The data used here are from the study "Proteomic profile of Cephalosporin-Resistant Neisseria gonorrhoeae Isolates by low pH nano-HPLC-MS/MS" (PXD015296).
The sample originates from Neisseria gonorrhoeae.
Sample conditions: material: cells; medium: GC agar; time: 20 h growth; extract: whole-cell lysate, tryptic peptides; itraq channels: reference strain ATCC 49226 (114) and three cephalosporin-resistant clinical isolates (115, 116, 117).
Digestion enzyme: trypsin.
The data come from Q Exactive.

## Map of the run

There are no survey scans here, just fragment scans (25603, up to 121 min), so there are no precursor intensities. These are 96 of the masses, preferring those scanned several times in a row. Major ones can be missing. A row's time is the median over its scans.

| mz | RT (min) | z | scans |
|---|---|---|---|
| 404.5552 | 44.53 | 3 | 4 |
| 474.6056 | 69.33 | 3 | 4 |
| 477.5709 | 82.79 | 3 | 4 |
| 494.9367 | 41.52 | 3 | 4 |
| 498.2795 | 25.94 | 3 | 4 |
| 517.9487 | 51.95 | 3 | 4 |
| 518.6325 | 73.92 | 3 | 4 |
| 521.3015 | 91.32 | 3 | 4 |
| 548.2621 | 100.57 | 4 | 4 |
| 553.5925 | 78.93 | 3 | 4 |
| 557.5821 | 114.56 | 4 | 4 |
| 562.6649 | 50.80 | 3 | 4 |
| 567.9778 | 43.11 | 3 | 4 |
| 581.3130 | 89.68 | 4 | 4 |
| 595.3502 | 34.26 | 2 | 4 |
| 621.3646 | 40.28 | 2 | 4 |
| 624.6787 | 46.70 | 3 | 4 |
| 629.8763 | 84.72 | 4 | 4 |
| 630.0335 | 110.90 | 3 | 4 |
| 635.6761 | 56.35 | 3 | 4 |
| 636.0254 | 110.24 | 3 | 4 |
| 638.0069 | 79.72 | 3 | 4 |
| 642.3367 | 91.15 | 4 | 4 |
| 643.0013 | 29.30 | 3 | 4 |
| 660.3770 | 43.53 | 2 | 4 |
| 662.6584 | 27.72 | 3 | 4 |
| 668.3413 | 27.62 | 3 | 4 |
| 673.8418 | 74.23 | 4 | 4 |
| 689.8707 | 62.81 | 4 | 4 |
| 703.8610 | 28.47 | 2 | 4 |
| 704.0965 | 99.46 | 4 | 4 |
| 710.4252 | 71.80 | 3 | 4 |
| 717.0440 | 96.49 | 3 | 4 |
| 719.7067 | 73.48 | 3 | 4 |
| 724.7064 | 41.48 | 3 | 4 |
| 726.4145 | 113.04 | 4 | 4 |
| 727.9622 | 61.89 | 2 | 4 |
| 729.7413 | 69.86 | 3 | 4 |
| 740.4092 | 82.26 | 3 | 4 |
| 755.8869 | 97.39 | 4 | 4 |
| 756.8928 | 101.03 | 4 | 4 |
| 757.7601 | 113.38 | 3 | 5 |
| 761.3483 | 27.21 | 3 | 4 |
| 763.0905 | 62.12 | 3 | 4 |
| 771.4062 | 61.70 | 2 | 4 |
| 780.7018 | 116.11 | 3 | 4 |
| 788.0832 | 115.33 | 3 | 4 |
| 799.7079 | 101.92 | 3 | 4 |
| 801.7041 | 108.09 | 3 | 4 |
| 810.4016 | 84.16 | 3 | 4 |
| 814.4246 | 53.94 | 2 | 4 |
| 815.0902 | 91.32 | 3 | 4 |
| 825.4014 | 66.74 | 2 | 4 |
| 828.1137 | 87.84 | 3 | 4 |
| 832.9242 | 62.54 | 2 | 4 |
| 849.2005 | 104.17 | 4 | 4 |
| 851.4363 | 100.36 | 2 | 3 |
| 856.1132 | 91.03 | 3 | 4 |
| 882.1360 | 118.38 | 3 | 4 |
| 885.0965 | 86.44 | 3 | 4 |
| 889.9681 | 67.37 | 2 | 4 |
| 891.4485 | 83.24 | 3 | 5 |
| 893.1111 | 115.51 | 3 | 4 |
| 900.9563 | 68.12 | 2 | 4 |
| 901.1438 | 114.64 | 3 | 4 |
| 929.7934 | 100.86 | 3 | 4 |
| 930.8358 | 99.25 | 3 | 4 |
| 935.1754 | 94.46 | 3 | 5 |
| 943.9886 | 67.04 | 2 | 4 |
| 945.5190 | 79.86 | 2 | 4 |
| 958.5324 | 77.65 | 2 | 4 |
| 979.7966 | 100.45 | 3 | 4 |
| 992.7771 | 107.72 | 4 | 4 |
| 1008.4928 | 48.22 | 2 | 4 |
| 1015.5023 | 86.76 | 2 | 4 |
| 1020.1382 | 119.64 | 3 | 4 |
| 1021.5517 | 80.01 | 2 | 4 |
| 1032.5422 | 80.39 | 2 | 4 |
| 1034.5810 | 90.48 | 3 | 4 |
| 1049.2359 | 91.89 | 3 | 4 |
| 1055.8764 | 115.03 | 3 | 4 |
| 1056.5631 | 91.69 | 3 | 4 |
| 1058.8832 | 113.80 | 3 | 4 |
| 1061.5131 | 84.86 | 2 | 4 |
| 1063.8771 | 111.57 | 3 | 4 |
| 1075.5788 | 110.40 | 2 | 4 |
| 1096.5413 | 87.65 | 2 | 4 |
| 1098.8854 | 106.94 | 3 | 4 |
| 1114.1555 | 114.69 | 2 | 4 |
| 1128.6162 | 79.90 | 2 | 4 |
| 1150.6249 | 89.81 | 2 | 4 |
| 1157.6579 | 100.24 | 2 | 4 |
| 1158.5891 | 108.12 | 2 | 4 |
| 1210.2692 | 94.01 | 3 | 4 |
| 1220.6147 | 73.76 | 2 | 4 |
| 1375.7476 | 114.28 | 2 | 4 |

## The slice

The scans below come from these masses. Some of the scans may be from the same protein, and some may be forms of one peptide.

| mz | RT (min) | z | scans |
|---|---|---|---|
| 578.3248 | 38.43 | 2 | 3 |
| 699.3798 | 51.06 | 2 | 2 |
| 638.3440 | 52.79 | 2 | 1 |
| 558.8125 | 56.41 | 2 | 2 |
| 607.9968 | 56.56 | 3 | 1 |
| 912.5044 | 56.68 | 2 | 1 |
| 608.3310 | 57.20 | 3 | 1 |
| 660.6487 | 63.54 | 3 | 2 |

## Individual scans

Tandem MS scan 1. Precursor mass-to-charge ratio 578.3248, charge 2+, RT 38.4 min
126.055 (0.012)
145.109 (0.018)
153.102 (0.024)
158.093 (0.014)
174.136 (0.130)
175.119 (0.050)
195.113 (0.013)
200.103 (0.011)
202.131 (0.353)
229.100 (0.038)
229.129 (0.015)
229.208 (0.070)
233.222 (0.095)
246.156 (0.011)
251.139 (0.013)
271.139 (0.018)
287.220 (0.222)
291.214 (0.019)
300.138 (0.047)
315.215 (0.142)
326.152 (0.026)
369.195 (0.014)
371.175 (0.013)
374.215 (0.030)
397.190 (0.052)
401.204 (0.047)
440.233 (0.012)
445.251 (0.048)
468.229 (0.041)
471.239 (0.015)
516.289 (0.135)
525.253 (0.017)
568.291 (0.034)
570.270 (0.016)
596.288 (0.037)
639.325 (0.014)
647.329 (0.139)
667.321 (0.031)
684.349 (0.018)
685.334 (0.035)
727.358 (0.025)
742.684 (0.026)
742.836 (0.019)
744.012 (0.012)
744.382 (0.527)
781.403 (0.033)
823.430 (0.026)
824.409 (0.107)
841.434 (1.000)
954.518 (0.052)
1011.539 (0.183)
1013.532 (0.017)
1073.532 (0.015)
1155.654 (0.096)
Candidate sequences:
1. [iTRAQ4plex]-GIPPMAAGAAR (confidence 0.99)
Protein: Chaperone protein HscA homolog (hscA, Q5F8E8)
Fragment annotation:
126.055 (0.012) [unassigned]
145.109 (0.018) [cleaved tag]
153.102 (0.024) [unassigned]
158.093 (0.014) [y1-NH3+]
174.136 (0.130) [a1+]
175.119 (0.050) [y1+]
195.113 (0.013) [PP internal]
200.103 (0.011) [AAG internal]
202.131 (0.353) [b1+]
229.100 (0.038) [PM internal]
229.129 (0.015) [y2-NH3+]
229.208 (0.070) [unassigned]
233.222 (0.095) [unassigned]
246.156 (0.011) [y2+]
251.139 (0.013) [unassigned]
271.139 (0.018) [AAGA internal]
287.220 (0.222) [a2+]
291.214 (0.019) [unassigned]
300.138 (0.047) [PMA internal]
315.215 (0.142) [b2+]
326.152 (0.026) [PPM internal]
369.195 (0.014) [unassigned]
371.175 (0.013) [PMAA internal]
374.215 (0.030) [y4+]
397.190 (0.052) [PPMA internal]
401.204 (0.047) [unassigned]
440.233 (0.012) [unassigned]
445.251 (0.048) [y5+]
468.229 (0.041) [PPMAA internal]
471.239 (0.015) [unassigned]
516.289 (0.135) [y6+]
525.253 (0.017) [PPMAAG internal]
568.291 (0.034) [unassigned]
570.270 (0.016) [unassigned]
596.288 (0.037) [unassigned]
639.325 (0.014) [unassigned]
647.329 (0.139) [y7+]
667.321 (0.031) [unassigned]
684.349 (0.018) [unassigned]
685.334 (0.035) [unassigned]
727.358 (0.025) [y8-NH3+]
742.684 (0.026) [unassigned]
742.836 (0.019) [unassigned]
744.012 (0.012) [unassigned]
744.382 (0.527) [y8+]
781.403 (0.033) [unassigned]
823.430 (0.026) [unassigned]
824.409 (0.107) [y9-NH3+]
841.434 (1.000) [y9+]
954.518 (0.052) [y10+]
1011.539 (0.183) [unassigned]
1013.532 (0.017) [unassigned]
1073.532 (0.015) [unassigned]
1155.654 (0.096) [unassigned]

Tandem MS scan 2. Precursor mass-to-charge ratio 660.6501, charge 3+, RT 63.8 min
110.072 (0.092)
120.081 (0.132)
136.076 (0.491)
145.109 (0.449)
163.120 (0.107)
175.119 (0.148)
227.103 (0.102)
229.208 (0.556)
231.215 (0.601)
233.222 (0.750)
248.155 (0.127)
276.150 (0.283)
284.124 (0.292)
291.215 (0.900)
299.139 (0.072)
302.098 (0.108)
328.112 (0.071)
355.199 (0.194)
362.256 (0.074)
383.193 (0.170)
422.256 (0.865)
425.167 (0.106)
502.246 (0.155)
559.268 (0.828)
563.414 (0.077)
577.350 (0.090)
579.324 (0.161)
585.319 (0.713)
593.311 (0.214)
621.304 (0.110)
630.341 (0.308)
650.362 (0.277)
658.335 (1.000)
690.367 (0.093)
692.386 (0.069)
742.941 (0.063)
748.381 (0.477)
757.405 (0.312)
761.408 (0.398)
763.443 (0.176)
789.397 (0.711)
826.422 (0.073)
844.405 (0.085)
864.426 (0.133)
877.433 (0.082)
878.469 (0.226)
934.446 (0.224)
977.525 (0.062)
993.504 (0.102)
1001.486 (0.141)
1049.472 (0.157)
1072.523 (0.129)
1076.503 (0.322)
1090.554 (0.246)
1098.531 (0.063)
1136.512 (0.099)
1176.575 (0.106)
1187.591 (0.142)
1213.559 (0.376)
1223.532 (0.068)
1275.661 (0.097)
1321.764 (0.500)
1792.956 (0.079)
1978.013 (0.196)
Candidate sequences:
1. [iTRAQ4plex]-MPEGVVSSN[Deamidated]GEYYMK[iTRAQ4plex] (confidence 0.99)
Protein: Penicillin-binding protein 1A (mrcA, O05131)
Fragment annotation:
110.072 (0.092) [unassigned]
120.081 (0.132) [unassigned]
136.076 (0.491) [immonium Y]
145.109 (0.449) [cleaved tag]
163.120 (0.107) [unassigned]
175.119 (0.148) [unassigned]
227.103 (0.102) [PE internal]
229.208 (0.556) [unassigned]
231.215 (0.601) [unassigned]
233.222 (0.750) [unassigned]
248.155 (0.127) [a1+]
276.150 (0.283) [b1+]
284.124 (0.292) [PEG internal]
291.215 (0.900) [y1+]
299.139 (0.072) [unassigned]
302.098 (0.108) [N[Deamidated]GE internal]
328.112 (0.071) [unassigned]
355.199 (0.194) [unassigned]
362.256 (0.074) [unassigned]
383.193 (0.170) [PEGV internal]
422.256 (0.865) [y2+]
425.167 (0.106) [unassigned]
502.246 (0.155) [b3+]
559.268 (0.828) [b4+]
563.414 (0.077) [unassigned]
577.350 (0.090) [unassigned]
579.324 (0.161) [unassigned]
585.319 (0.713) [y3+]
593.311 (0.214) [unassigned]
621.304 (0.110) [unassigned]
630.341 (0.308) [a5+]
650.362 (0.277) [unassigned]
658.335 (1.000) [b5+]
690.367 (0.093) [unassigned]
692.386 (0.069) [unassigned]
742.941 (0.063) [unassigned]
748.381 (0.477) [y4+]
757.405 (0.312) [b6+]
761.408 (0.398) [unassigned]
763.443 (0.176) [unassigned]
789.397 (0.711) [unassigned]
826.422 (0.073) [b7-H2O+]
844.405 (0.085) [unassigned]
864.426 (0.133) [unassigned]
877.433 (0.082) [y5+]
878.469 (0.226) [unassigned]
934.446 (0.224) [y6+]
977.525 (0.062) [unassigned]
993.504 (0.102) [unassigned]
1001.486 (0.141) [unassigned]
1049.472 (0.157) [y7+]
1072.523 (0.129) [unassigned]
1076.503 (0.322) [unassigned]
1090.554 (0.246) [unassigned]
1098.531 (0.063) [unassigned]
1136.512 (0.099) [y8+]
1176.575 (0.106) [unassigned]
1187.591 (0.142) [unassigned]
1213.559 (0.376) [unassigned]
1223.532 (0.068) [y9+]
1275.661 (0.097) [unassigned]
1321.764 (0.500) [unassigned]
1792.956 (0.079) [unassigned]
1978.013 (0.196) [unassigned]

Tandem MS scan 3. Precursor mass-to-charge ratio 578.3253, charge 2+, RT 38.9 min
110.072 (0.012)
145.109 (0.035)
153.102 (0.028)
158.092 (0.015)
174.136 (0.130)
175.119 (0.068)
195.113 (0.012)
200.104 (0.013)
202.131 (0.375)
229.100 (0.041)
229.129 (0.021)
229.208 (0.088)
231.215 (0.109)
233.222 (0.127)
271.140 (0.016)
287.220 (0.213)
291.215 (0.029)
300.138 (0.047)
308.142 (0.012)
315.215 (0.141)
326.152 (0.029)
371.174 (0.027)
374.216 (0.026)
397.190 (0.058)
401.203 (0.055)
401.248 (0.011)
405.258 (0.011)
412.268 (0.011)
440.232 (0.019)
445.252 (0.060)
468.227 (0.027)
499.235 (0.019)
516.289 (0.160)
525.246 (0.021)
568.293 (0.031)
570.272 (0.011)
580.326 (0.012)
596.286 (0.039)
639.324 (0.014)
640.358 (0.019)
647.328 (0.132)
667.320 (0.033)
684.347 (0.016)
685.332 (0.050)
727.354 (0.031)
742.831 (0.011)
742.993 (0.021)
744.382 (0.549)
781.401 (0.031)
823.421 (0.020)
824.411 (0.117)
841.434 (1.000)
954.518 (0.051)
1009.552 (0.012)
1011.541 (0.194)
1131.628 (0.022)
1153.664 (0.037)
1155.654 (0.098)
Same precursor as scan 1. Recurring here: that scan's y1+, y4+, y5+, y6+, y7+, y8+, y9+ and y10+.
Candidate sequences:
1. [iTRAQ4plex]-GIPPMAAGAAR (confidence 0.99)
Protein: Chaperone protein HscA homolog (hscA, Q5F8E8)
Fragment annotation:
110.072 (0.012) [unassigned]
145.109 (0.035) [cleaved tag]
153.102 (0.028) [unassigned]
158.092 (0.015) [y1-NH3+]
174.136 (0.130) [a1+]
175.119 (0.068) [y1+]
195.113 (0.012) [PP internal]
200.104 (0.013) [AAG internal]
202.131 (0.375) [b1+]
229.100 (0.041) [PM internal]
229.129 (0.021) [y2-NH3+]
229.208 (0.088) [unassigned]
231.215 (0.109) [unassigned]
233.222 (0.127) [unassigned]
271.140 (0.016) [AAGA internal]
287.220 (0.213) [a2+]
291.215 (0.029) [unassigned]
300.138 (0.047) [PMA internal]
308.142 (0.012) [unassigned]
315.215 (0.141) [b2+]
326.152 (0.029) [PPM internal]
371.174 (0.027) [PMAA internal]
374.216 (0.026) [y4+]
397.190 (0.058) [PPMA internal]
401.203 (0.055) [unassigned]
401.248 (0.011) [unassigned]
405.258 (0.011) [unassigned]
412.268 (0.011) [b3+]
440.232 (0.019) [unassigned]
445.252 (0.060) [y5+]
468.227 (0.027) [PPMAA internal]
499.235 (0.019) [PMAAGA internal]
516.289 (0.160) [y6+]
525.246 (0.021) [PPMAAG internal]
568.293 (0.031) [unassigned]
570.272 (0.011) [unassigned]
580.326 (0.012) [unassigned]
596.286 (0.039) [unassigned]
639.324 (0.014) [unassigned]
640.358 (0.019) [b5+]
647.328 (0.132) [y7+]
667.320 (0.033) [unassigned]
684.347 (0.016) [unassigned]
685.332 (0.050) [unassigned]
727.354 (0.031) [y8-NH3+]
742.831 (0.011) [unassigned]
742.993 (0.021) [unassigned]
744.382 (0.549) [y8+]
781.401 (0.031) [unassigned]
823.421 (0.020) [unassigned]
824.411 (0.117) [y9-NH3+]
841.434 (1.000) [y9+]
954.518 (0.051) [y10+]
1009.552 (0.012) [unassigned]
1011.541 (0.194) [unassigned]
1131.628 (0.022) [unassigned]
1153.664 (0.037) [unassigned]
1155.654 (0.098) [unassigned]

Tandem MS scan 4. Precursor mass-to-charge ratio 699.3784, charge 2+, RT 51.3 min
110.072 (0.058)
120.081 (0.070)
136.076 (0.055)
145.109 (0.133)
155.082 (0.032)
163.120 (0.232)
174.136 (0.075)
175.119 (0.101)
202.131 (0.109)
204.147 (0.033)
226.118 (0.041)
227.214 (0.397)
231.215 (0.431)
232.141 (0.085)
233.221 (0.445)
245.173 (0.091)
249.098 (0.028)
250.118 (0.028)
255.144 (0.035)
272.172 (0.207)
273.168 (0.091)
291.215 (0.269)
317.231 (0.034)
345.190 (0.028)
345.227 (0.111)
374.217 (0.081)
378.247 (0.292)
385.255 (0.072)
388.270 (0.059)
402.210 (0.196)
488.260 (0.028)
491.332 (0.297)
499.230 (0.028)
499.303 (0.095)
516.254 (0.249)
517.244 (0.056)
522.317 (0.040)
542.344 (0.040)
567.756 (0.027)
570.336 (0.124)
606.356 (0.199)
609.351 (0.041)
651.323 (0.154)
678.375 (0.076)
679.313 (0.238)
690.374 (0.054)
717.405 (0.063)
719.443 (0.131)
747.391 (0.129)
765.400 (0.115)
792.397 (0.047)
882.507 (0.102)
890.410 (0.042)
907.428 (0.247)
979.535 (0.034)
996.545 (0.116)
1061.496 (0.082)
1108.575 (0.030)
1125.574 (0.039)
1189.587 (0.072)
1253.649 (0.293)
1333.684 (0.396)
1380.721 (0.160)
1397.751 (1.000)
Candidate sequences:
1. [iTRAQ4plex]-GAENYIDLSK[iTRAQ4plex] (confidence 0.99)
Protein: Penicillin-binding protein 1A (mrcA, O05131)
Fragment annotation:
110.072 (0.058) [unassigned]
120.081 (0.070) [unassigned]
136.076 (0.055) [immonium Y]
145.109 (0.133) [cleaved tag]
155.082 (0.032) [unassigned]
163.120 (0.232) [unassigned]
174.136 (0.075) [a1+]
175.119 (0.101) [unassigned]
202.131 (0.109) [b1+]
204.147 (0.033) [unassigned]
226.118 (0.041) [unassigned]
227.214 (0.397) [unassigned]
231.215 (0.431) [unassigned]
232.141 (0.085) [unassigned]
233.221 (0.445) [unassigned]
245.173 (0.091) [a2+]
249.098 (0.028) [unassigned]
250.118 (0.028) [unassigned]
255.144 (0.035) [unassigned]
272.172 (0.207) [unassigned]
273.168 (0.091) [b2+]
291.215 (0.269) [y1+]
317.231 (0.034) [unassigned]
345.190 (0.028) [unassigned]
345.227 (0.111) [unassigned]
374.217 (0.081) [a3+]
378.247 (0.292) [y2+]
385.255 (0.072) [unassigned]
388.270 (0.059) [unassigned]
402.210 (0.196) [b3+]
488.260 (0.028) [a4+]
491.332 (0.297) [y3+]
499.230 (0.028) [b4-NH3+]
499.303 (0.095) [unassigned]
516.254 (0.249) [b4+]
517.244 (0.056) [unassigned]
522.317 (0.040) [unassigned]
542.344 (0.040) [unassigned]
567.756 (0.027) [unassigned]
570.336 (0.124) [unassigned]
606.356 (0.199) [y4+]
609.351 (0.041) [unassigned]
651.323 (0.154) [a5+]
678.375 (0.076) [unassigned]
679.313 (0.238) [b5+]
690.374 (0.054) [precursor-H2O++]
717.405 (0.063) [unassigned]
719.443 (0.131) [y5+]
747.391 (0.129) [unassigned]
765.400 (0.115) [unassigned]
792.397 (0.047) [b6+]
882.507 (0.102) [y6+]
890.410 (0.042) [b7-NH3+]
907.428 (0.247) [b7+]
979.535 (0.034) [unassigned]
996.545 (0.116) [y7+]
1061.496 (0.082) [unassigned]
1108.575 (0.030) [y8-NH3+]
1125.574 (0.039) [unassigned]
1189.587 (0.072) [unassigned]
1253.649 (0.293) [unassigned]
1333.684 (0.396) [unassigned]
1380.721 (0.160) [unassigned]
1397.751 (1.000) [precursor+]

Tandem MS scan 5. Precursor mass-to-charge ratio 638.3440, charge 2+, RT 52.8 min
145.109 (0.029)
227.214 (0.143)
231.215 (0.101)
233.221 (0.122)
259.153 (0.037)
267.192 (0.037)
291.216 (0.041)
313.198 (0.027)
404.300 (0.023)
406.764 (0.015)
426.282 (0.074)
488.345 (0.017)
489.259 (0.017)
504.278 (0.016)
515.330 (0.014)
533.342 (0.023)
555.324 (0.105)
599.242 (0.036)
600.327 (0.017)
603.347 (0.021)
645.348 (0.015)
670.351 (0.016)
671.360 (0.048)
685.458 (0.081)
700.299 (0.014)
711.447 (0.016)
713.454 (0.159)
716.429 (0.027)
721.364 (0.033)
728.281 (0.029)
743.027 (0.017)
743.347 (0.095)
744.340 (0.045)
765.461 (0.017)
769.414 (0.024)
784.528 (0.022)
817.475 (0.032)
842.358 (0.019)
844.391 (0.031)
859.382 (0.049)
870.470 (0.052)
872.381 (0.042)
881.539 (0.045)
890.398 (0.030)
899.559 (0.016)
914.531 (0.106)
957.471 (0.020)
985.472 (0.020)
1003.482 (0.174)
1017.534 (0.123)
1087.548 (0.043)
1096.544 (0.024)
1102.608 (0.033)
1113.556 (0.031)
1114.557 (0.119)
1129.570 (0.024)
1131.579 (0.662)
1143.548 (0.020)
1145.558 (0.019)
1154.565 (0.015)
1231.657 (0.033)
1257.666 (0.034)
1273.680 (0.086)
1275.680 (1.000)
Candidate sequences:
1. [iTRAQ4plex]-NFYLSSEK[iTRAQ4plex] (confidence 0.45)
Protein: Penicillin-binding protein 1A (mrcA, O05131), if the peptide is right
Fragment annotation:
145.109 (0.029) [cleaved tag]
227.214 (0.143) [unassigned]
231.215 (0.101) [unassigned]
233.221 (0.122) [unassigned]
259.153 (0.037) [b1+]
267.192 (0.037) [unassigned]
291.216 (0.041) [y1+]
313.198 (0.027) [unassigned]
404.300 (0.023) [unassigned]
406.764 (0.015) [unassigned]
426.282 (0.074) [unassigned]
488.345 (0.017) [unassigned]
489.259 (0.017) [unassigned]
504.278 (0.016) [unassigned]
515.330 (0.014) [unassigned]
533.342 (0.023) [unassigned]
555.324 (0.105) [unassigned]
599.242 (0.036) [unassigned]
600.327 (0.017) [unassigned]
603.347 (0.021) [unassigned]
645.348 (0.015) [unassigned]
670.351 (0.016) [unassigned]
671.360 (0.048) [unassigned]
685.458 (0.081) [unassigned]
700.299 (0.014) [unassigned]
711.447 (0.016) [unassigned]
713.454 (0.159) [unassigned]
716.429 (0.027) [unassigned]
721.364 (0.033) [unassigned]
728.281 (0.029) [unassigned]
743.027 (0.017) [unassigned]
743.347 (0.095) [unassigned]
744.340 (0.045) [unassigned]
765.461 (0.017) [unassigned]
769.414 (0.024) [b5+]
784.528 (0.022) [unassigned]
817.475 (0.032) [unassigned]
842.358 (0.019) [unassigned]
844.391 (0.031) [unassigned]
859.382 (0.049) [unassigned]
870.470 (0.052) [y6+]
872.381 (0.042) [unassigned]
881.539 (0.045) [unassigned]
890.398 (0.030) [unassigned]
899.559 (0.016) [unassigned]
914.531 (0.106) [unassigned]
957.471 (0.020) [unassigned]
985.472 (0.020) [b7+]
1003.482 (0.174) [unassigned]
1017.534 (0.123) [y7+]
1087.548 (0.043) [unassigned]
1096.544 (0.024) [unassigned]
1102.608 (0.033) [unassigned]
1113.556 (0.031) [unassigned]
1114.557 (0.119) [unassigned]
1129.570 (0.024) [unassigned]
1131.579 (0.662) [unassigned]
1143.548 (0.020) [unassigned]
1145.558 (0.019) [unassigned]
1154.565 (0.015) [unassigned]
1231.657 (0.033) [unassigned]
1257.666 (0.034) [unassigned]
1273.680 (0.086) [unassigned]
1275.680 (1.000) [precursor+]

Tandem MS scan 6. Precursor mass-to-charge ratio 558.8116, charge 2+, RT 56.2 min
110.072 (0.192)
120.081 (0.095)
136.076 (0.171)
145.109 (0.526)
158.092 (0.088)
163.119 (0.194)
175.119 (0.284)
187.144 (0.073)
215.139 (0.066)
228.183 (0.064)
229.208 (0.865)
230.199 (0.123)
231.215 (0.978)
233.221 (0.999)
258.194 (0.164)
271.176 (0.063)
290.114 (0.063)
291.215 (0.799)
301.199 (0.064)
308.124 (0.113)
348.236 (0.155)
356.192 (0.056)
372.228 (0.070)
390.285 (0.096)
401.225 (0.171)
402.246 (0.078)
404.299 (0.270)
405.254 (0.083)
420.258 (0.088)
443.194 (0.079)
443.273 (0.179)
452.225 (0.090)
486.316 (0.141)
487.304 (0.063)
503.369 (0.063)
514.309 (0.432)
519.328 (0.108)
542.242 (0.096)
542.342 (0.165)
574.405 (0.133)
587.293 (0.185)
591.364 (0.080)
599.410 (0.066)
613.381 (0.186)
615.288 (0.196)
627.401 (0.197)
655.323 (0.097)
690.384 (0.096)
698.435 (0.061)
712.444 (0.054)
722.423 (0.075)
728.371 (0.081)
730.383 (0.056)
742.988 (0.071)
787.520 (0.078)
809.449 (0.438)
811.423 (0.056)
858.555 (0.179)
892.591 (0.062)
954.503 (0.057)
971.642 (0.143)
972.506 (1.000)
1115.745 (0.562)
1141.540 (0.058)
Candidate sequences:
1. [iTRAQ4plex]-YSGYITLR (confidence 0.90)
Protein: Penicillin-binding protein 1A (mrcA, O05131)
Fragment annotation:
110.072 (0.192) [unassigned]
120.081 (0.095) [unassigned]
136.076 (0.171) [immonium Y]
145.109 (0.526) [cleaved tag]
158.092 (0.088) [y1-NH3+]
163.119 (0.194) [unassigned]
175.119 (0.284) [y1+]
187.144 (0.073) [unassigned]
215.139 (0.066) [unassigned]
228.183 (0.064) [unassigned]
229.208 (0.865) [unassigned]
230.199 (0.123) [unassigned]
231.215 (0.978) [unassigned]
233.221 (0.999) [unassigned]
258.194 (0.164) [unassigned]
271.176 (0.063) [y2-NH3+]
290.114 (0.063) [unassigned]
291.215 (0.799) [unassigned]
301.199 (0.064) [unassigned]
308.124 (0.113) [unassigned]
348.236 (0.155) [unassigned]
356.192 (0.056) [unassigned]
372.228 (0.070) [unassigned]
390.285 (0.096) [unassigned]
401.225 (0.171) [unassigned]
402.246 (0.078) [unassigned]
404.299 (0.270) [unassigned]
405.254 (0.083) [unassigned]
420.258 (0.088) [unassigned]
443.194 (0.079) [unassigned]
443.273 (0.179) [unassigned]
452.225 (0.090) [b3+]
486.316 (0.141) [unassigned]
487.304 (0.063) [unassigned]
503.369 (0.063) [unassigned]
514.309 (0.432) [unassigned]
519.328 (0.108) [unassigned]
542.242 (0.096) [unassigned]
542.342 (0.165) [unassigned]
574.405 (0.133) [unassigned]
587.293 (0.185) [a4+]
591.364 (0.080) [unassigned]
599.410 (0.066) [unassigned]
613.381 (0.186) [unassigned]
615.288 (0.196) [b4+]
627.401 (0.197) [unassigned]
655.323 (0.097) [unassigned]
690.384 (0.096) [unassigned]
698.435 (0.061) [unassigned]
712.444 (0.054) [unassigned]
722.423 (0.075) [y6+]
728.371 (0.081) [b5+]
730.383 (0.056) [unassigned]
742.988 (0.071) [unassigned]
787.520 (0.078) [unassigned]
809.449 (0.438) [y7+]
811.423 (0.056) [unassigned]
858.555 (0.179) [unassigned]
892.591 (0.062) [unassigned]
954.503 (0.057) [unassigned]
971.642 (0.143) [unassigned]
972.506 (1.000) [unassigned]
1115.745 (0.562) [unassigned]
1141.540 (0.058) [unassigned]
Another precursor seems to contribute: [iTRAQ4plex]-LAGGVAVIK[iTRAQ4plex], charge 2, m/z 558.37; its peaks: y1+ = 291.22; y2+ = 404.30; b4+ = 443.27; y3+ = 503.37; b5+ = 542.34; y4+ = 574.41; b6+ = 613.38; b7+ = 712.44; y8+ = 858.56

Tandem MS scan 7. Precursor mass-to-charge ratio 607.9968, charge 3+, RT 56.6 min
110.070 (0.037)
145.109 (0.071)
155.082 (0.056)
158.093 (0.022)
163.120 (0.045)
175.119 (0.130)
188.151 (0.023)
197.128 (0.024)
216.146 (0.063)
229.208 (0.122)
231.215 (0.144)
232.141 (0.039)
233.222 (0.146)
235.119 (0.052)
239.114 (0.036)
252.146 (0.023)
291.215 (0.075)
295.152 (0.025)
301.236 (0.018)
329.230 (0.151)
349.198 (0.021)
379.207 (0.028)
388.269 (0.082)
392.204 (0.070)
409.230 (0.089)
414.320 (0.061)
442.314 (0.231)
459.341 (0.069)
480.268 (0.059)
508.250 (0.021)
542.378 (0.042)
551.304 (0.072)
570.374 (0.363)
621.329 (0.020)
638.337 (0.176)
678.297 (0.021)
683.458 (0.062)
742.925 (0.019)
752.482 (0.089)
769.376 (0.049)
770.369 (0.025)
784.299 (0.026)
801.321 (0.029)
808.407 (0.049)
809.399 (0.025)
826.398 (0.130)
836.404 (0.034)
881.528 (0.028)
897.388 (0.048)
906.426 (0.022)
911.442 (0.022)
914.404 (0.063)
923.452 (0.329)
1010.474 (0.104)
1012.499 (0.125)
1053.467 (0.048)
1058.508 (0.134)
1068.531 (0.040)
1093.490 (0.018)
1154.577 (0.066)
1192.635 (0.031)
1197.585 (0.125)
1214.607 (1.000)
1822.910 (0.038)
Candidate sequences:
1. [iTRAQ4plex]-ALLQISEPGMSAAPHR (confidence 0.99)
Protein: Chaperone protein HscA homolog (hscA, Q5F8E8)
Fragment annotation:
110.070 (0.037) [immonium H]
145.109 (0.071) [cleaved tag]
155.082 (0.056) [PG internal]
158.093 (0.022) [y1-NH3+]
163.120 (0.045) [unassigned]
175.119 (0.130) [y1+]
188.151 (0.023) [a1+]
197.128 (0.024) [unassigned]
216.146 (0.063) [b1+]
229.208 (0.122) [unassigned]
231.215 (0.144) [unassigned]
232.141 (0.039) [unassigned]
233.222 (0.146) [unassigned]
235.119 (0.052) [PH internal]
239.114 (0.036) [unassigned]
252.146 (0.023) [unassigned]
291.215 (0.075) [unassigned]
295.152 (0.025) [y2-NH3+]
301.236 (0.018) [a2+]
329.230 (0.151) [b2+]
349.198 (0.021) [unassigned]
379.207 (0.028) [unassigned]
388.269 (0.082) [unassigned]
392.204 (0.070) [y3-NH3+]
409.230 (0.089) [y3+]
414.320 (0.061) [a3+]
442.314 (0.231) [b3+]
459.341 (0.069) [unassigned]
480.268 (0.059) [y4+]
508.250 (0.021) [unassigned]
542.378 (0.042) [a4+]
551.304 (0.072) [y5+]
570.374 (0.363) [b4+]
621.329 (0.020) [unassigned]
638.337 (0.176) [y6+]
678.297 (0.021) [unassigned]
683.458 (0.062) [b5+]
742.925 (0.019) [unassigned]
752.482 (0.089) [b6-H2O+]
769.376 (0.049) [y7+]
770.369 (0.025) [unassigned]
784.299 (0.026) [unassigned]
801.321 (0.029) [unassigned]
808.407 (0.049) [unassigned]
809.399 (0.025) [unassigned]
826.398 (0.130) [y8+]
836.404 (0.034) [unassigned]
881.528 (0.028) [b7-H2O+]
897.388 (0.048) [unassigned]
906.426 (0.022) [y9-NH3+]
911.442 (0.022) [unassigned]
914.404 (0.063) [unassigned]
923.452 (0.329) [y9+]
1010.474 (0.104) [unassigned]
1012.499 (0.125) [unassigned]
1053.467 (0.048) [unassigned]
1058.508 (0.134) [unassigned]
1068.531 (0.040) [unassigned]
1093.490 (0.018) [unassigned]
1154.577 (0.066) [unassigned]
1192.635 (0.031) [unassigned]
1197.585 (0.125) [unassigned]
1214.607 (1.000) [unassigned]
1822.910 (0.038) [unassigned]

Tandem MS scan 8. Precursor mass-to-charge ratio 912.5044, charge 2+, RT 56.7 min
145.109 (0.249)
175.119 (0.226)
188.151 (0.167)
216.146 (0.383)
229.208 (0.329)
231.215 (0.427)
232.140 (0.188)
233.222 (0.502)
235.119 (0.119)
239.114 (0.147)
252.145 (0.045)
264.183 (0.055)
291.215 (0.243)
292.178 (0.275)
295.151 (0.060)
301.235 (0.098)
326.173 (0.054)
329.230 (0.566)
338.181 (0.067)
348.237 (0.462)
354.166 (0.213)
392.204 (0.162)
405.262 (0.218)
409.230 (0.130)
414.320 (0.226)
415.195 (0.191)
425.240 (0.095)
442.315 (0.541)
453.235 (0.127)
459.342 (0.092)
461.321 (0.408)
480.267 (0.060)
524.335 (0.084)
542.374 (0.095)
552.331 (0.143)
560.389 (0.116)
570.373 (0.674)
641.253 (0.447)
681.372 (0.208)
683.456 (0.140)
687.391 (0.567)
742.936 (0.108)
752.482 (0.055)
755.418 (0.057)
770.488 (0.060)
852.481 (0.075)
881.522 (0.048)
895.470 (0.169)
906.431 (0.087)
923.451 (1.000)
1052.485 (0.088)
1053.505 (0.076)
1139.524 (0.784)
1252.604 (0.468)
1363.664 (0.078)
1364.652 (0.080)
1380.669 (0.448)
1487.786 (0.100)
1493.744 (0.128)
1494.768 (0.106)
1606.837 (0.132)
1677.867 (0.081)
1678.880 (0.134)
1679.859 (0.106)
Candidate sequences:
1. [iTRAQ4plex]-ALLQISEPGMSAAPHR with an M+2 precursor (confidence 0.90)
Protein: Chaperone protein HscA homolog (hscA, Q5F8E8)
Fragment annotation:
145.109 (0.249) [cleaved tag]
175.119 (0.226) [y1+]
188.151 (0.167) [a1+]
216.146 (0.383) [b1+]
229.208 (0.329) [unassigned]
231.215 (0.427) [unassigned]
232.140 (0.188) [unassigned]
233.222 (0.502) [unassigned]
235.119 (0.119) [PH internal]
239.114 (0.147) [unassigned]
252.145 (0.045) [unassigned]
264.183 (0.055) [unassigned]
291.215 (0.243) [unassigned]
292.178 (0.275) [unassigned]
295.151 (0.060) [y2-NH3+]
301.235 (0.098) [a2+]
326.173 (0.054) [unassigned]
329.230 (0.566) [b2+]
338.181 (0.067) [unassigned]
348.237 (0.462) [unassigned]
354.166 (0.213) [unassigned]
392.204 (0.162) [y3-NH3+]
405.262 (0.218) [unassigned]
409.230 (0.130) [y3+]
414.320 (0.226) [a3+]
415.195 (0.191) [unassigned]
425.240 (0.095) [unassigned]
442.315 (0.541) [b3+]
453.235 (0.127) [unassigned]
459.342 (0.092) [unassigned]
461.321 (0.408) [unassigned]
480.267 (0.060) [y4+]
524.335 (0.084) [unassigned]
542.374 (0.095) [a4+]
552.331 (0.143) [unassigned]
560.389 (0.116) [unassigned]
570.373 (0.674) [b4+]
641.253 (0.447) [unassigned]
681.372 (0.208) [unassigned]
683.456 (0.140) [b5+]
687.391 (0.567) [unassigned]
742.936 (0.108) [unassigned]
752.482 (0.055) [b6-H2O+]
755.418 (0.057) [unassigned]
770.488 (0.060) [b6+]
852.481 (0.075) [unassigned]
881.522 (0.048) [b7-H2O+]
895.470 (0.169) [unassigned]
906.431 (0.087) [y9-NH3+]
923.451 (1.000) [y9+]
1052.485 (0.088) [y10+]
1053.505 (0.076) [unassigned]
1139.524 (0.784) [y11+]
1252.604 (0.468) [y12+]
1363.664 (0.078) [unassigned]
1364.652 (0.080) [unassigned]
1380.669 (0.448) [y13+]
1487.786 (0.100) [unassigned]
1493.744 (0.128) [y14+]
1494.768 (0.106) [unassigned]
1606.837 (0.132) [y15+]
1677.867 (0.081) [unassigned]
1678.880 (0.134) [unassigned]
1679.859 (0.106) [unassigned]

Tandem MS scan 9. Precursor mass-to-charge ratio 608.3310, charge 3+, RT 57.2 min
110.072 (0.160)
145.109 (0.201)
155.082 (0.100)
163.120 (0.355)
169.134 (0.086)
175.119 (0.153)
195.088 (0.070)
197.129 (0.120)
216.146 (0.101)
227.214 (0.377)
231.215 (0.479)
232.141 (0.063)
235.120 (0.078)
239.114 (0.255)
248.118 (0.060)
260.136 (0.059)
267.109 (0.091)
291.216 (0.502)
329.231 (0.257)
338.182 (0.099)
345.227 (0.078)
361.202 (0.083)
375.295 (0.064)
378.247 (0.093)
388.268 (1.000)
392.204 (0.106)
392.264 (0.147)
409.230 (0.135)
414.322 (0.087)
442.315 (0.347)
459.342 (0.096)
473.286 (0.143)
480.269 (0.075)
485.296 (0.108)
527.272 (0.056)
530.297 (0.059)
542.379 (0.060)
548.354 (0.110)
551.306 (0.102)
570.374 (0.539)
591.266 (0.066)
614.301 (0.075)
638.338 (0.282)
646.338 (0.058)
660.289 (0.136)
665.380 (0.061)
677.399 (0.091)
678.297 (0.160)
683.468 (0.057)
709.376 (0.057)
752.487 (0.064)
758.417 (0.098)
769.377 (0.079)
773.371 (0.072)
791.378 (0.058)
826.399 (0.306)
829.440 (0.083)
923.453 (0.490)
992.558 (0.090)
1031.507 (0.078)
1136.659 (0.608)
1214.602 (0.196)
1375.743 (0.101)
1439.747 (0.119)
Candidate sequences:
1. [iTRAQ4plex]-ALLQISEPGMSAAPHR with an M+1 precursor (confidence 0.99)
Protein: Chaperone protein HscA homolog (hscA, Q5F8E8)
Fragment annotation:
110.072 (0.160) [immonium H]
145.109 (0.201) [cleaved tag]
155.082 (0.100) [unassigned]
163.120 (0.355) [unassigned]
169.134 (0.086) [unassigned]
175.119 (0.153) [y1+]
195.088 (0.070) [unassigned]
197.129 (0.120) [unassigned]
216.146 (0.101) [b1+]
227.214 (0.377) [unassigned]
231.215 (0.479) [unassigned]
232.141 (0.063) [unassigned]
235.120 (0.078) [unassigned]
239.114 (0.255) [unassigned]
248.118 (0.060) [unassigned]
260.136 (0.059) [unassigned]
267.109 (0.091) [unassigned]
291.216 (0.502) [unassigned]
329.231 (0.257) [b2+]
338.182 (0.099) [unassigned]
345.227 (0.078) [unassigned]
361.202 (0.083) [unassigned]
375.295 (0.064) [unassigned]
378.247 (0.093) [unassigned]
388.268 (1.000) [unassigned]
392.204 (0.106) [y3-NH3+]
392.264 (0.147) [unassigned]
409.230 (0.135) [y3+]
414.322 (0.087) [a3+]
442.315 (0.347) [b3+]
459.342 (0.096) [unassigned]
473.286 (0.143) [unassigned]
480.269 (0.075) [y4+]
485.296 (0.108) [unassigned]
527.272 (0.056) [unassigned]
530.297 (0.059) [unassigned]
542.379 (0.060) [a4+]
548.354 (0.110) [unassigned]
551.306 (0.102) [y5+]
570.374 (0.539) [b4+]
591.266 (0.066) [unassigned]
614.301 (0.075) [unassigned]
638.338 (0.282) [y6+]
646.338 (0.058) [unassigned]
660.289 (0.136) [unassigned]
665.380 (0.061) [unassigned]
677.399 (0.091) [unassigned]
678.297 (0.160) [unassigned]
683.468 (0.057) [unassigned]
709.376 (0.057) [unassigned]
752.487 (0.064) [unassigned]
758.417 (0.098) [unassigned]
769.377 (0.079) [y7+]
773.371 (0.072) [unassigned]
791.378 (0.058) [unassigned]
826.399 (0.306) [y8+]
829.440 (0.083) [unassigned]
923.453 (0.490) [y9+]
992.558 (0.090) [unassigned]
1031.507 (0.078) [unassigned]
1136.659 (0.608) [unassigned]
1214.602 (0.196) [unassigned]
1375.743 (0.101) [unassigned]
1439.747 (0.119) [unassigned]

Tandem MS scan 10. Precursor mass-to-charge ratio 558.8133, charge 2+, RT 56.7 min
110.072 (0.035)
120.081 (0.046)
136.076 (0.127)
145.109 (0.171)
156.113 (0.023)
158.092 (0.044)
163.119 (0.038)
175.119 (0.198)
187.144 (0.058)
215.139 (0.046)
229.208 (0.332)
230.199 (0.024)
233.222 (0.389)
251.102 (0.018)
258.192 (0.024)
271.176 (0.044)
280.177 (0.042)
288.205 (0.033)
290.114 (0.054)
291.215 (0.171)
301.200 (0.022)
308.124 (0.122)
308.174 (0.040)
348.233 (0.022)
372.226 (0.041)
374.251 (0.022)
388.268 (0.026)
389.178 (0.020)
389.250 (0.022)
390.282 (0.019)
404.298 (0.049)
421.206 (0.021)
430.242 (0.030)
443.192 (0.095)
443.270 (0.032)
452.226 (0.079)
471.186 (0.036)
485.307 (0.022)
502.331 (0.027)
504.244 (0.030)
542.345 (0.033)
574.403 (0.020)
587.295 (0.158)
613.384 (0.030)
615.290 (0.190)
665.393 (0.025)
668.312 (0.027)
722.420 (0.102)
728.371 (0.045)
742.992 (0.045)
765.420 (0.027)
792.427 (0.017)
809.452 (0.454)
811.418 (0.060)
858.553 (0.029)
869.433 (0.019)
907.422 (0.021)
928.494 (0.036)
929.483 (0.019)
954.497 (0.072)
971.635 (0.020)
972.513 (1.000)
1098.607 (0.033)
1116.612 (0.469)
The same precursor as scan 6. The peaks in common include that scan's b3+, b4+, b5+, y1+, y6+ and y7+.
Candidate sequences:
1. [iTRAQ4plex]-YSGYITLR (confidence 0.99)
Protein: Penicillin-binding protein 1A (mrcA, O05131)
Fragment annotation:
110.072 (0.035) [unassigned]
120.081 (0.046) [unassigned]
136.076 (0.127) [immonium Y]
145.109 (0.171) [cleaved tag]
156.113 (0.023) [unassigned]
158.092 (0.044) [y1-NH3+]
163.119 (0.038) [unassigned]
175.119 (0.198) [y1+]
187.144 (0.058) [unassigned]
215.139 (0.046) [unassigned]
229.208 (0.332) [unassigned]
230.199 (0.024) [unassigned]
233.222 (0.389) [unassigned]
251.102 (0.018) [unassigned]
258.192 (0.024) [unassigned]
271.176 (0.044) [y2-NH3+]
280.177 (0.042) [a1+]
288.205 (0.033) [y2+]
290.114 (0.054) [SGY-H2O internal]
291.215 (0.171) [unassigned]
301.200 (0.022) [unassigned]
308.124 (0.122) [SGY internal]
308.174 (0.040) [b1+]
348.233 (0.022) [unassigned]
372.226 (0.041) [y3-NH3+]
374.251 (0.022) [unassigned]
388.268 (0.026) [unassigned]
389.178 (0.020) [unassigned]
389.250 (0.022) [y3+]
390.282 (0.019) [unassigned]
404.298 (0.049) [unassigned]
421.206 (0.021) [SGYI internal]
430.242 (0.030) [unassigned]
443.192 (0.095) [unassigned]
443.270 (0.032) [unassigned]
452.226 (0.079) [b3+]
471.186 (0.036) [unassigned]
485.307 (0.022) [y4-NH3+]
502.331 (0.027) [y4+]
504.244 (0.030) [unassigned]
542.345 (0.033) [unassigned]
574.403 (0.020) [unassigned]
587.295 (0.158) [a4+]
613.384 (0.030) [unassigned]
615.290 (0.190) [b4+]
665.393 (0.025) [y5+]
668.312 (0.027) [unassigned]
722.420 (0.102) [y6+]
728.371 (0.045) [b5+]
742.992 (0.045) [unassigned]
765.420 (0.027) [unassigned]
792.427 (0.017) [y7-NH3+]
809.452 (0.454) [y7+]
811.418 (0.060) [b6-H2O+]
858.553 (0.029) [unassigned]
869.433 (0.019) [unassigned]
907.422 (0.021) [unassigned]
928.494 (0.036) [unassigned]
929.483 (0.019) [unassigned]
954.497 (0.072) [unassigned]
971.635 (0.020) [unassigned]
972.513 (1.000) [unassigned]
1098.607 (0.033) [unassigned]
1116.612 (0.469) [precursor+]

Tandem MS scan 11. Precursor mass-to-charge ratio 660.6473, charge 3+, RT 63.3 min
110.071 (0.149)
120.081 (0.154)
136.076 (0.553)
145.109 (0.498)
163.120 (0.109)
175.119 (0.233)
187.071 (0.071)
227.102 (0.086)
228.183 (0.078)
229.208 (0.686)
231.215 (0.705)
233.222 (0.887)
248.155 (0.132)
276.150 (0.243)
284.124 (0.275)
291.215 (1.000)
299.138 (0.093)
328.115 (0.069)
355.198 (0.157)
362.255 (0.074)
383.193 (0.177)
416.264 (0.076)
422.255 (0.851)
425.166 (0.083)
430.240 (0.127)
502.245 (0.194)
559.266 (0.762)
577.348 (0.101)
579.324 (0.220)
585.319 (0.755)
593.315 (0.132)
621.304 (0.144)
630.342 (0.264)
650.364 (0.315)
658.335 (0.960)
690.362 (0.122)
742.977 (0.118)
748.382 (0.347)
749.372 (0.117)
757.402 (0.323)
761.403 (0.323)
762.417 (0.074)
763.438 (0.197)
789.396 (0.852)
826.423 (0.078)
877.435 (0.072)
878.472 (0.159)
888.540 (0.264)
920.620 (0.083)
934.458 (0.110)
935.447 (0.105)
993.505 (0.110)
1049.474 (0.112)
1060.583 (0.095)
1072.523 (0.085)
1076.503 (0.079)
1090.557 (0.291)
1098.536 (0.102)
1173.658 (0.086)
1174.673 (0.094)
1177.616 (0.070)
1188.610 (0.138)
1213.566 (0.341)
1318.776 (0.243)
Same precursor as scan 2. Shared peaks include scan 2's b4+, b5+, b6+, y1+, y2+, y3+, y4+ and y7+.
Candidate sequences:
1. [iTRAQ4plex]-MPEGVVSSN[Deamidated]GEYYMK[iTRAQ4plex] (confidence 0.98)
Protein: Penicillin-binding protein 1A (mrcA, O05131)
Fragment annotation:
110.071 (0.149) [unassigned]
120.081 (0.154) [unassigned]
136.076 (0.553) [immonium Y]
145.109 (0.498) [cleaved tag]
163.120 (0.109) [unassigned]
175.119 (0.233) [unassigned]
187.071 (0.071) [EG internal]
227.102 (0.086) [PE internal]
228.183 (0.078) [unassigned]
229.208 (0.686) [unassigned]
231.215 (0.705) [unassigned]
233.222 (0.887) [unassigned]
248.155 (0.132) [a1+]
276.150 (0.243) [b1+]
284.124 (0.275) [PEG internal]
291.215 (1.000) [y1+]
299.138 (0.093) [unassigned]
328.115 (0.069) [unassigned]
355.198 (0.157) [unassigned]
362.255 (0.074) [unassigned]
383.193 (0.177) [PEGV internal]
416.264 (0.076) [unassigned]
422.255 (0.851) [y2+]
425.166 (0.083) [unassigned]
430.240 (0.127) [unassigned]
502.245 (0.194) [b3+]
559.266 (0.762) [b4+]
577.348 (0.101) [unassigned]
579.324 (0.220) [unassigned]
585.319 (0.755) [y3+]
593.315 (0.132) [unassigned]
621.304 (0.144) [unassigned]
630.342 (0.264) [a5+]
650.364 (0.315) [unassigned]
658.335 (0.960) [b5+]
690.362 (0.122) [unassigned]
742.977 (0.118) [unassigned]
748.382 (0.347) [y4+]
749.372 (0.117) [unassigned]
757.402 (0.323) [b6+]
761.403 (0.323) [unassigned]
762.417 (0.074) [unassigned]
763.438 (0.197) [unassigned]
789.396 (0.852) [unassigned]
826.423 (0.078) [b7-H2O+]
877.435 (0.072) [unassigned]
878.472 (0.159) [unassigned]
888.540 (0.264) [unassigned]
920.620 (0.083) [unassigned]
934.458 (0.110) [unassigned]
935.447 (0.105) [unassigned]
993.505 (0.110) [unassigned]
1049.474 (0.112) [y7+]
1060.583 (0.095) [unassigned]
1072.523 (0.085) [unassigned]
1076.503 (0.079) [unassigned]
1090.557 (0.291) [unassigned]
1098.536 (0.102) [unassigned]
1173.658 (0.086) [unassigned]
1174.673 (0.094) [unassigned]
1177.616 (0.070) [unassigned]
1188.610 (0.138) [unassigned]
1213.566 (0.341) [unassigned]
1318.776 (0.243) [unassigned]

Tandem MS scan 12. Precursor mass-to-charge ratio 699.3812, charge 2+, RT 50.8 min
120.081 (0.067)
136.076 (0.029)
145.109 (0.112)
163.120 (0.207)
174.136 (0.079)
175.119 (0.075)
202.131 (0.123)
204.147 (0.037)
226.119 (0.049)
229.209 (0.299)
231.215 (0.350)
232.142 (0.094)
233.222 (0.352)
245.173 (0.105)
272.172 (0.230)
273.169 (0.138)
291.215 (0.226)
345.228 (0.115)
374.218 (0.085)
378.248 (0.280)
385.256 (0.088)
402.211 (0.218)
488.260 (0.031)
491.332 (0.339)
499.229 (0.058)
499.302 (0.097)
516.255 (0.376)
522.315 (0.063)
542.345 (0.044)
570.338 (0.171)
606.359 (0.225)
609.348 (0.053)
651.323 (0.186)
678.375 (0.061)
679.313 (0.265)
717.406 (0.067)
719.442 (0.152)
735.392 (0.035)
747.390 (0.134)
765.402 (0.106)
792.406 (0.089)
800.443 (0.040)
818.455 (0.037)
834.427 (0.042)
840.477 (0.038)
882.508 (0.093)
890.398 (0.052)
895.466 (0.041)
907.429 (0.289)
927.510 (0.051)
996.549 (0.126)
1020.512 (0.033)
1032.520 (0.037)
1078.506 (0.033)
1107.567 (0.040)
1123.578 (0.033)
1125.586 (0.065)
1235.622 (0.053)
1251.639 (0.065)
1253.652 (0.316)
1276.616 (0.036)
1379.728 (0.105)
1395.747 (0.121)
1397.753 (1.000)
The same precursor as scan 4. The peaks in common include that scan's b7+, y1+, y2+, y3+, y4+, y5+, y6+ and y7+.
Candidate sequences:
1. [iTRAQ4plex]-GAENYIDLSK[iTRAQ4plex] (confidence 0.99)
Protein: Penicillin-binding protein 1A (mrcA, O05131)
Fragment annotation:
120.081 (0.067) [unassigned]
136.076 (0.029) [immonium Y]
145.109 (0.112) [cleaved tag]
163.120 (0.207) [unassigned]
174.136 (0.079) [a1+]
175.119 (0.075) [unassigned]
202.131 (0.123) [b1+]
204.147 (0.037) [unassigned]
226.119 (0.049) [unassigned]
229.209 (0.299) [unassigned]
231.215 (0.350) [unassigned]
232.142 (0.094) [unassigned]
233.222 (0.352) [unassigned]
245.173 (0.105) [a2+]
272.172 (0.230) [unassigned]
273.169 (0.138) [b2+]
291.215 (0.226) [y1+]
345.228 (0.115) [unassigned]
374.218 (0.085) [a3+]
378.248 (0.280) [y2+]
385.256 (0.088) [unassigned]
402.211 (0.218) [b3+]
488.260 (0.031) [a4+]
491.332 (0.339) [y3+]
499.229 (0.058) [b4-NH3+]
499.302 (0.097) [unassigned]
516.255 (0.376) [b4+]
522.315 (0.063) [unassigned]
542.345 (0.044) [unassigned]
570.338 (0.171) [unassigned]
606.359 (0.225) [y4+]
609.348 (0.053) [unassigned]
651.323 (0.186) [a5+]
678.375 (0.061) [unassigned]
679.313 (0.265) [b5+]
717.406 (0.067) [unassigned]
719.442 (0.152) [y5+]
735.392 (0.035) [unassigned]
747.390 (0.134) [unassigned]
765.402 (0.106) [unassigned]
792.406 (0.089) [b6+]
800.443 (0.040) [unassigned]
818.455 (0.037) [unassigned]
834.427 (0.042) [unassigned]
840.477 (0.038) [unassigned]
882.508 (0.093) [y6+]
890.398 (0.052) [b7-NH3+]
895.466 (0.041) [unassigned]
907.429 (0.289) [b7+]
927.510 (0.051) [unassigned]
996.549 (0.126) [y7+]
1020.512 (0.033) [b8+]
1032.520 (0.037) [unassigned]
1078.506 (0.033) [unassigned]
1107.567 (0.040) [unassigned]
1123.578 (0.033) [unassigned]
1125.586 (0.065) [y8+]
1235.622 (0.053) [unassigned]
1251.639 (0.065) [unassigned]
1253.652 (0.316) [unassigned]
1276.616 (0.036) [unassigned]
1379.728 (0.105) [unassigned]
1395.747 (0.121) [unassigned]
1397.753 (1.000) [precursor+]

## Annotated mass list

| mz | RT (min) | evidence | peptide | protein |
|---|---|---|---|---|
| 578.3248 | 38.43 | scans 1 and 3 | [iTRAQ4plex]-GIPPMAAGAAR | hscA |
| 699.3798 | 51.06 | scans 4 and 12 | [iTRAQ4plex]-GAENYIDLSK[iTRAQ4plex] | mrcA |
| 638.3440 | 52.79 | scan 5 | [iTRAQ4plex]-NFYLSSEK[iTRAQ4plex] (only a guess) | mrcA, if the peptide is right |
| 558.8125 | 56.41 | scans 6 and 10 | [iTRAQ4plex]-YSGYITLR | mrcA |
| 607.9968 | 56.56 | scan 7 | [iTRAQ4plex]-ALLQISEPGMSAAPHR | hscA |
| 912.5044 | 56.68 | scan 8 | [iTRAQ4plex]-ALLQISEPGMSAAPHR with an M+2 precursor | hscA |
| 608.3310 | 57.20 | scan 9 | [iTRAQ4plex]-ALLQISEPGMSAAPHR with an M+1 precursor | hscA |
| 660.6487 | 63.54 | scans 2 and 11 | [iTRAQ4plex]-MPEGVVSSN[Deamidated]GEYYMK[iTRAQ4plex] | mrcA |

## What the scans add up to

- Scans 1, 3, 7, 8 and 9: 2 peptides of Chaperone protein HscA homolog (hscA, Q5F8E8). These scans cover residues 2-17 and 462-472 of its 620 residues.
- Scans 2, 4, 6, 10, 11 and 12: 3 peptides of Penicillin-binding protein 1A (mrcA, O05131). These scans cover residues 320-329, 508-515 and 716-730 of its 798 residues. Scan 5 may belong here too.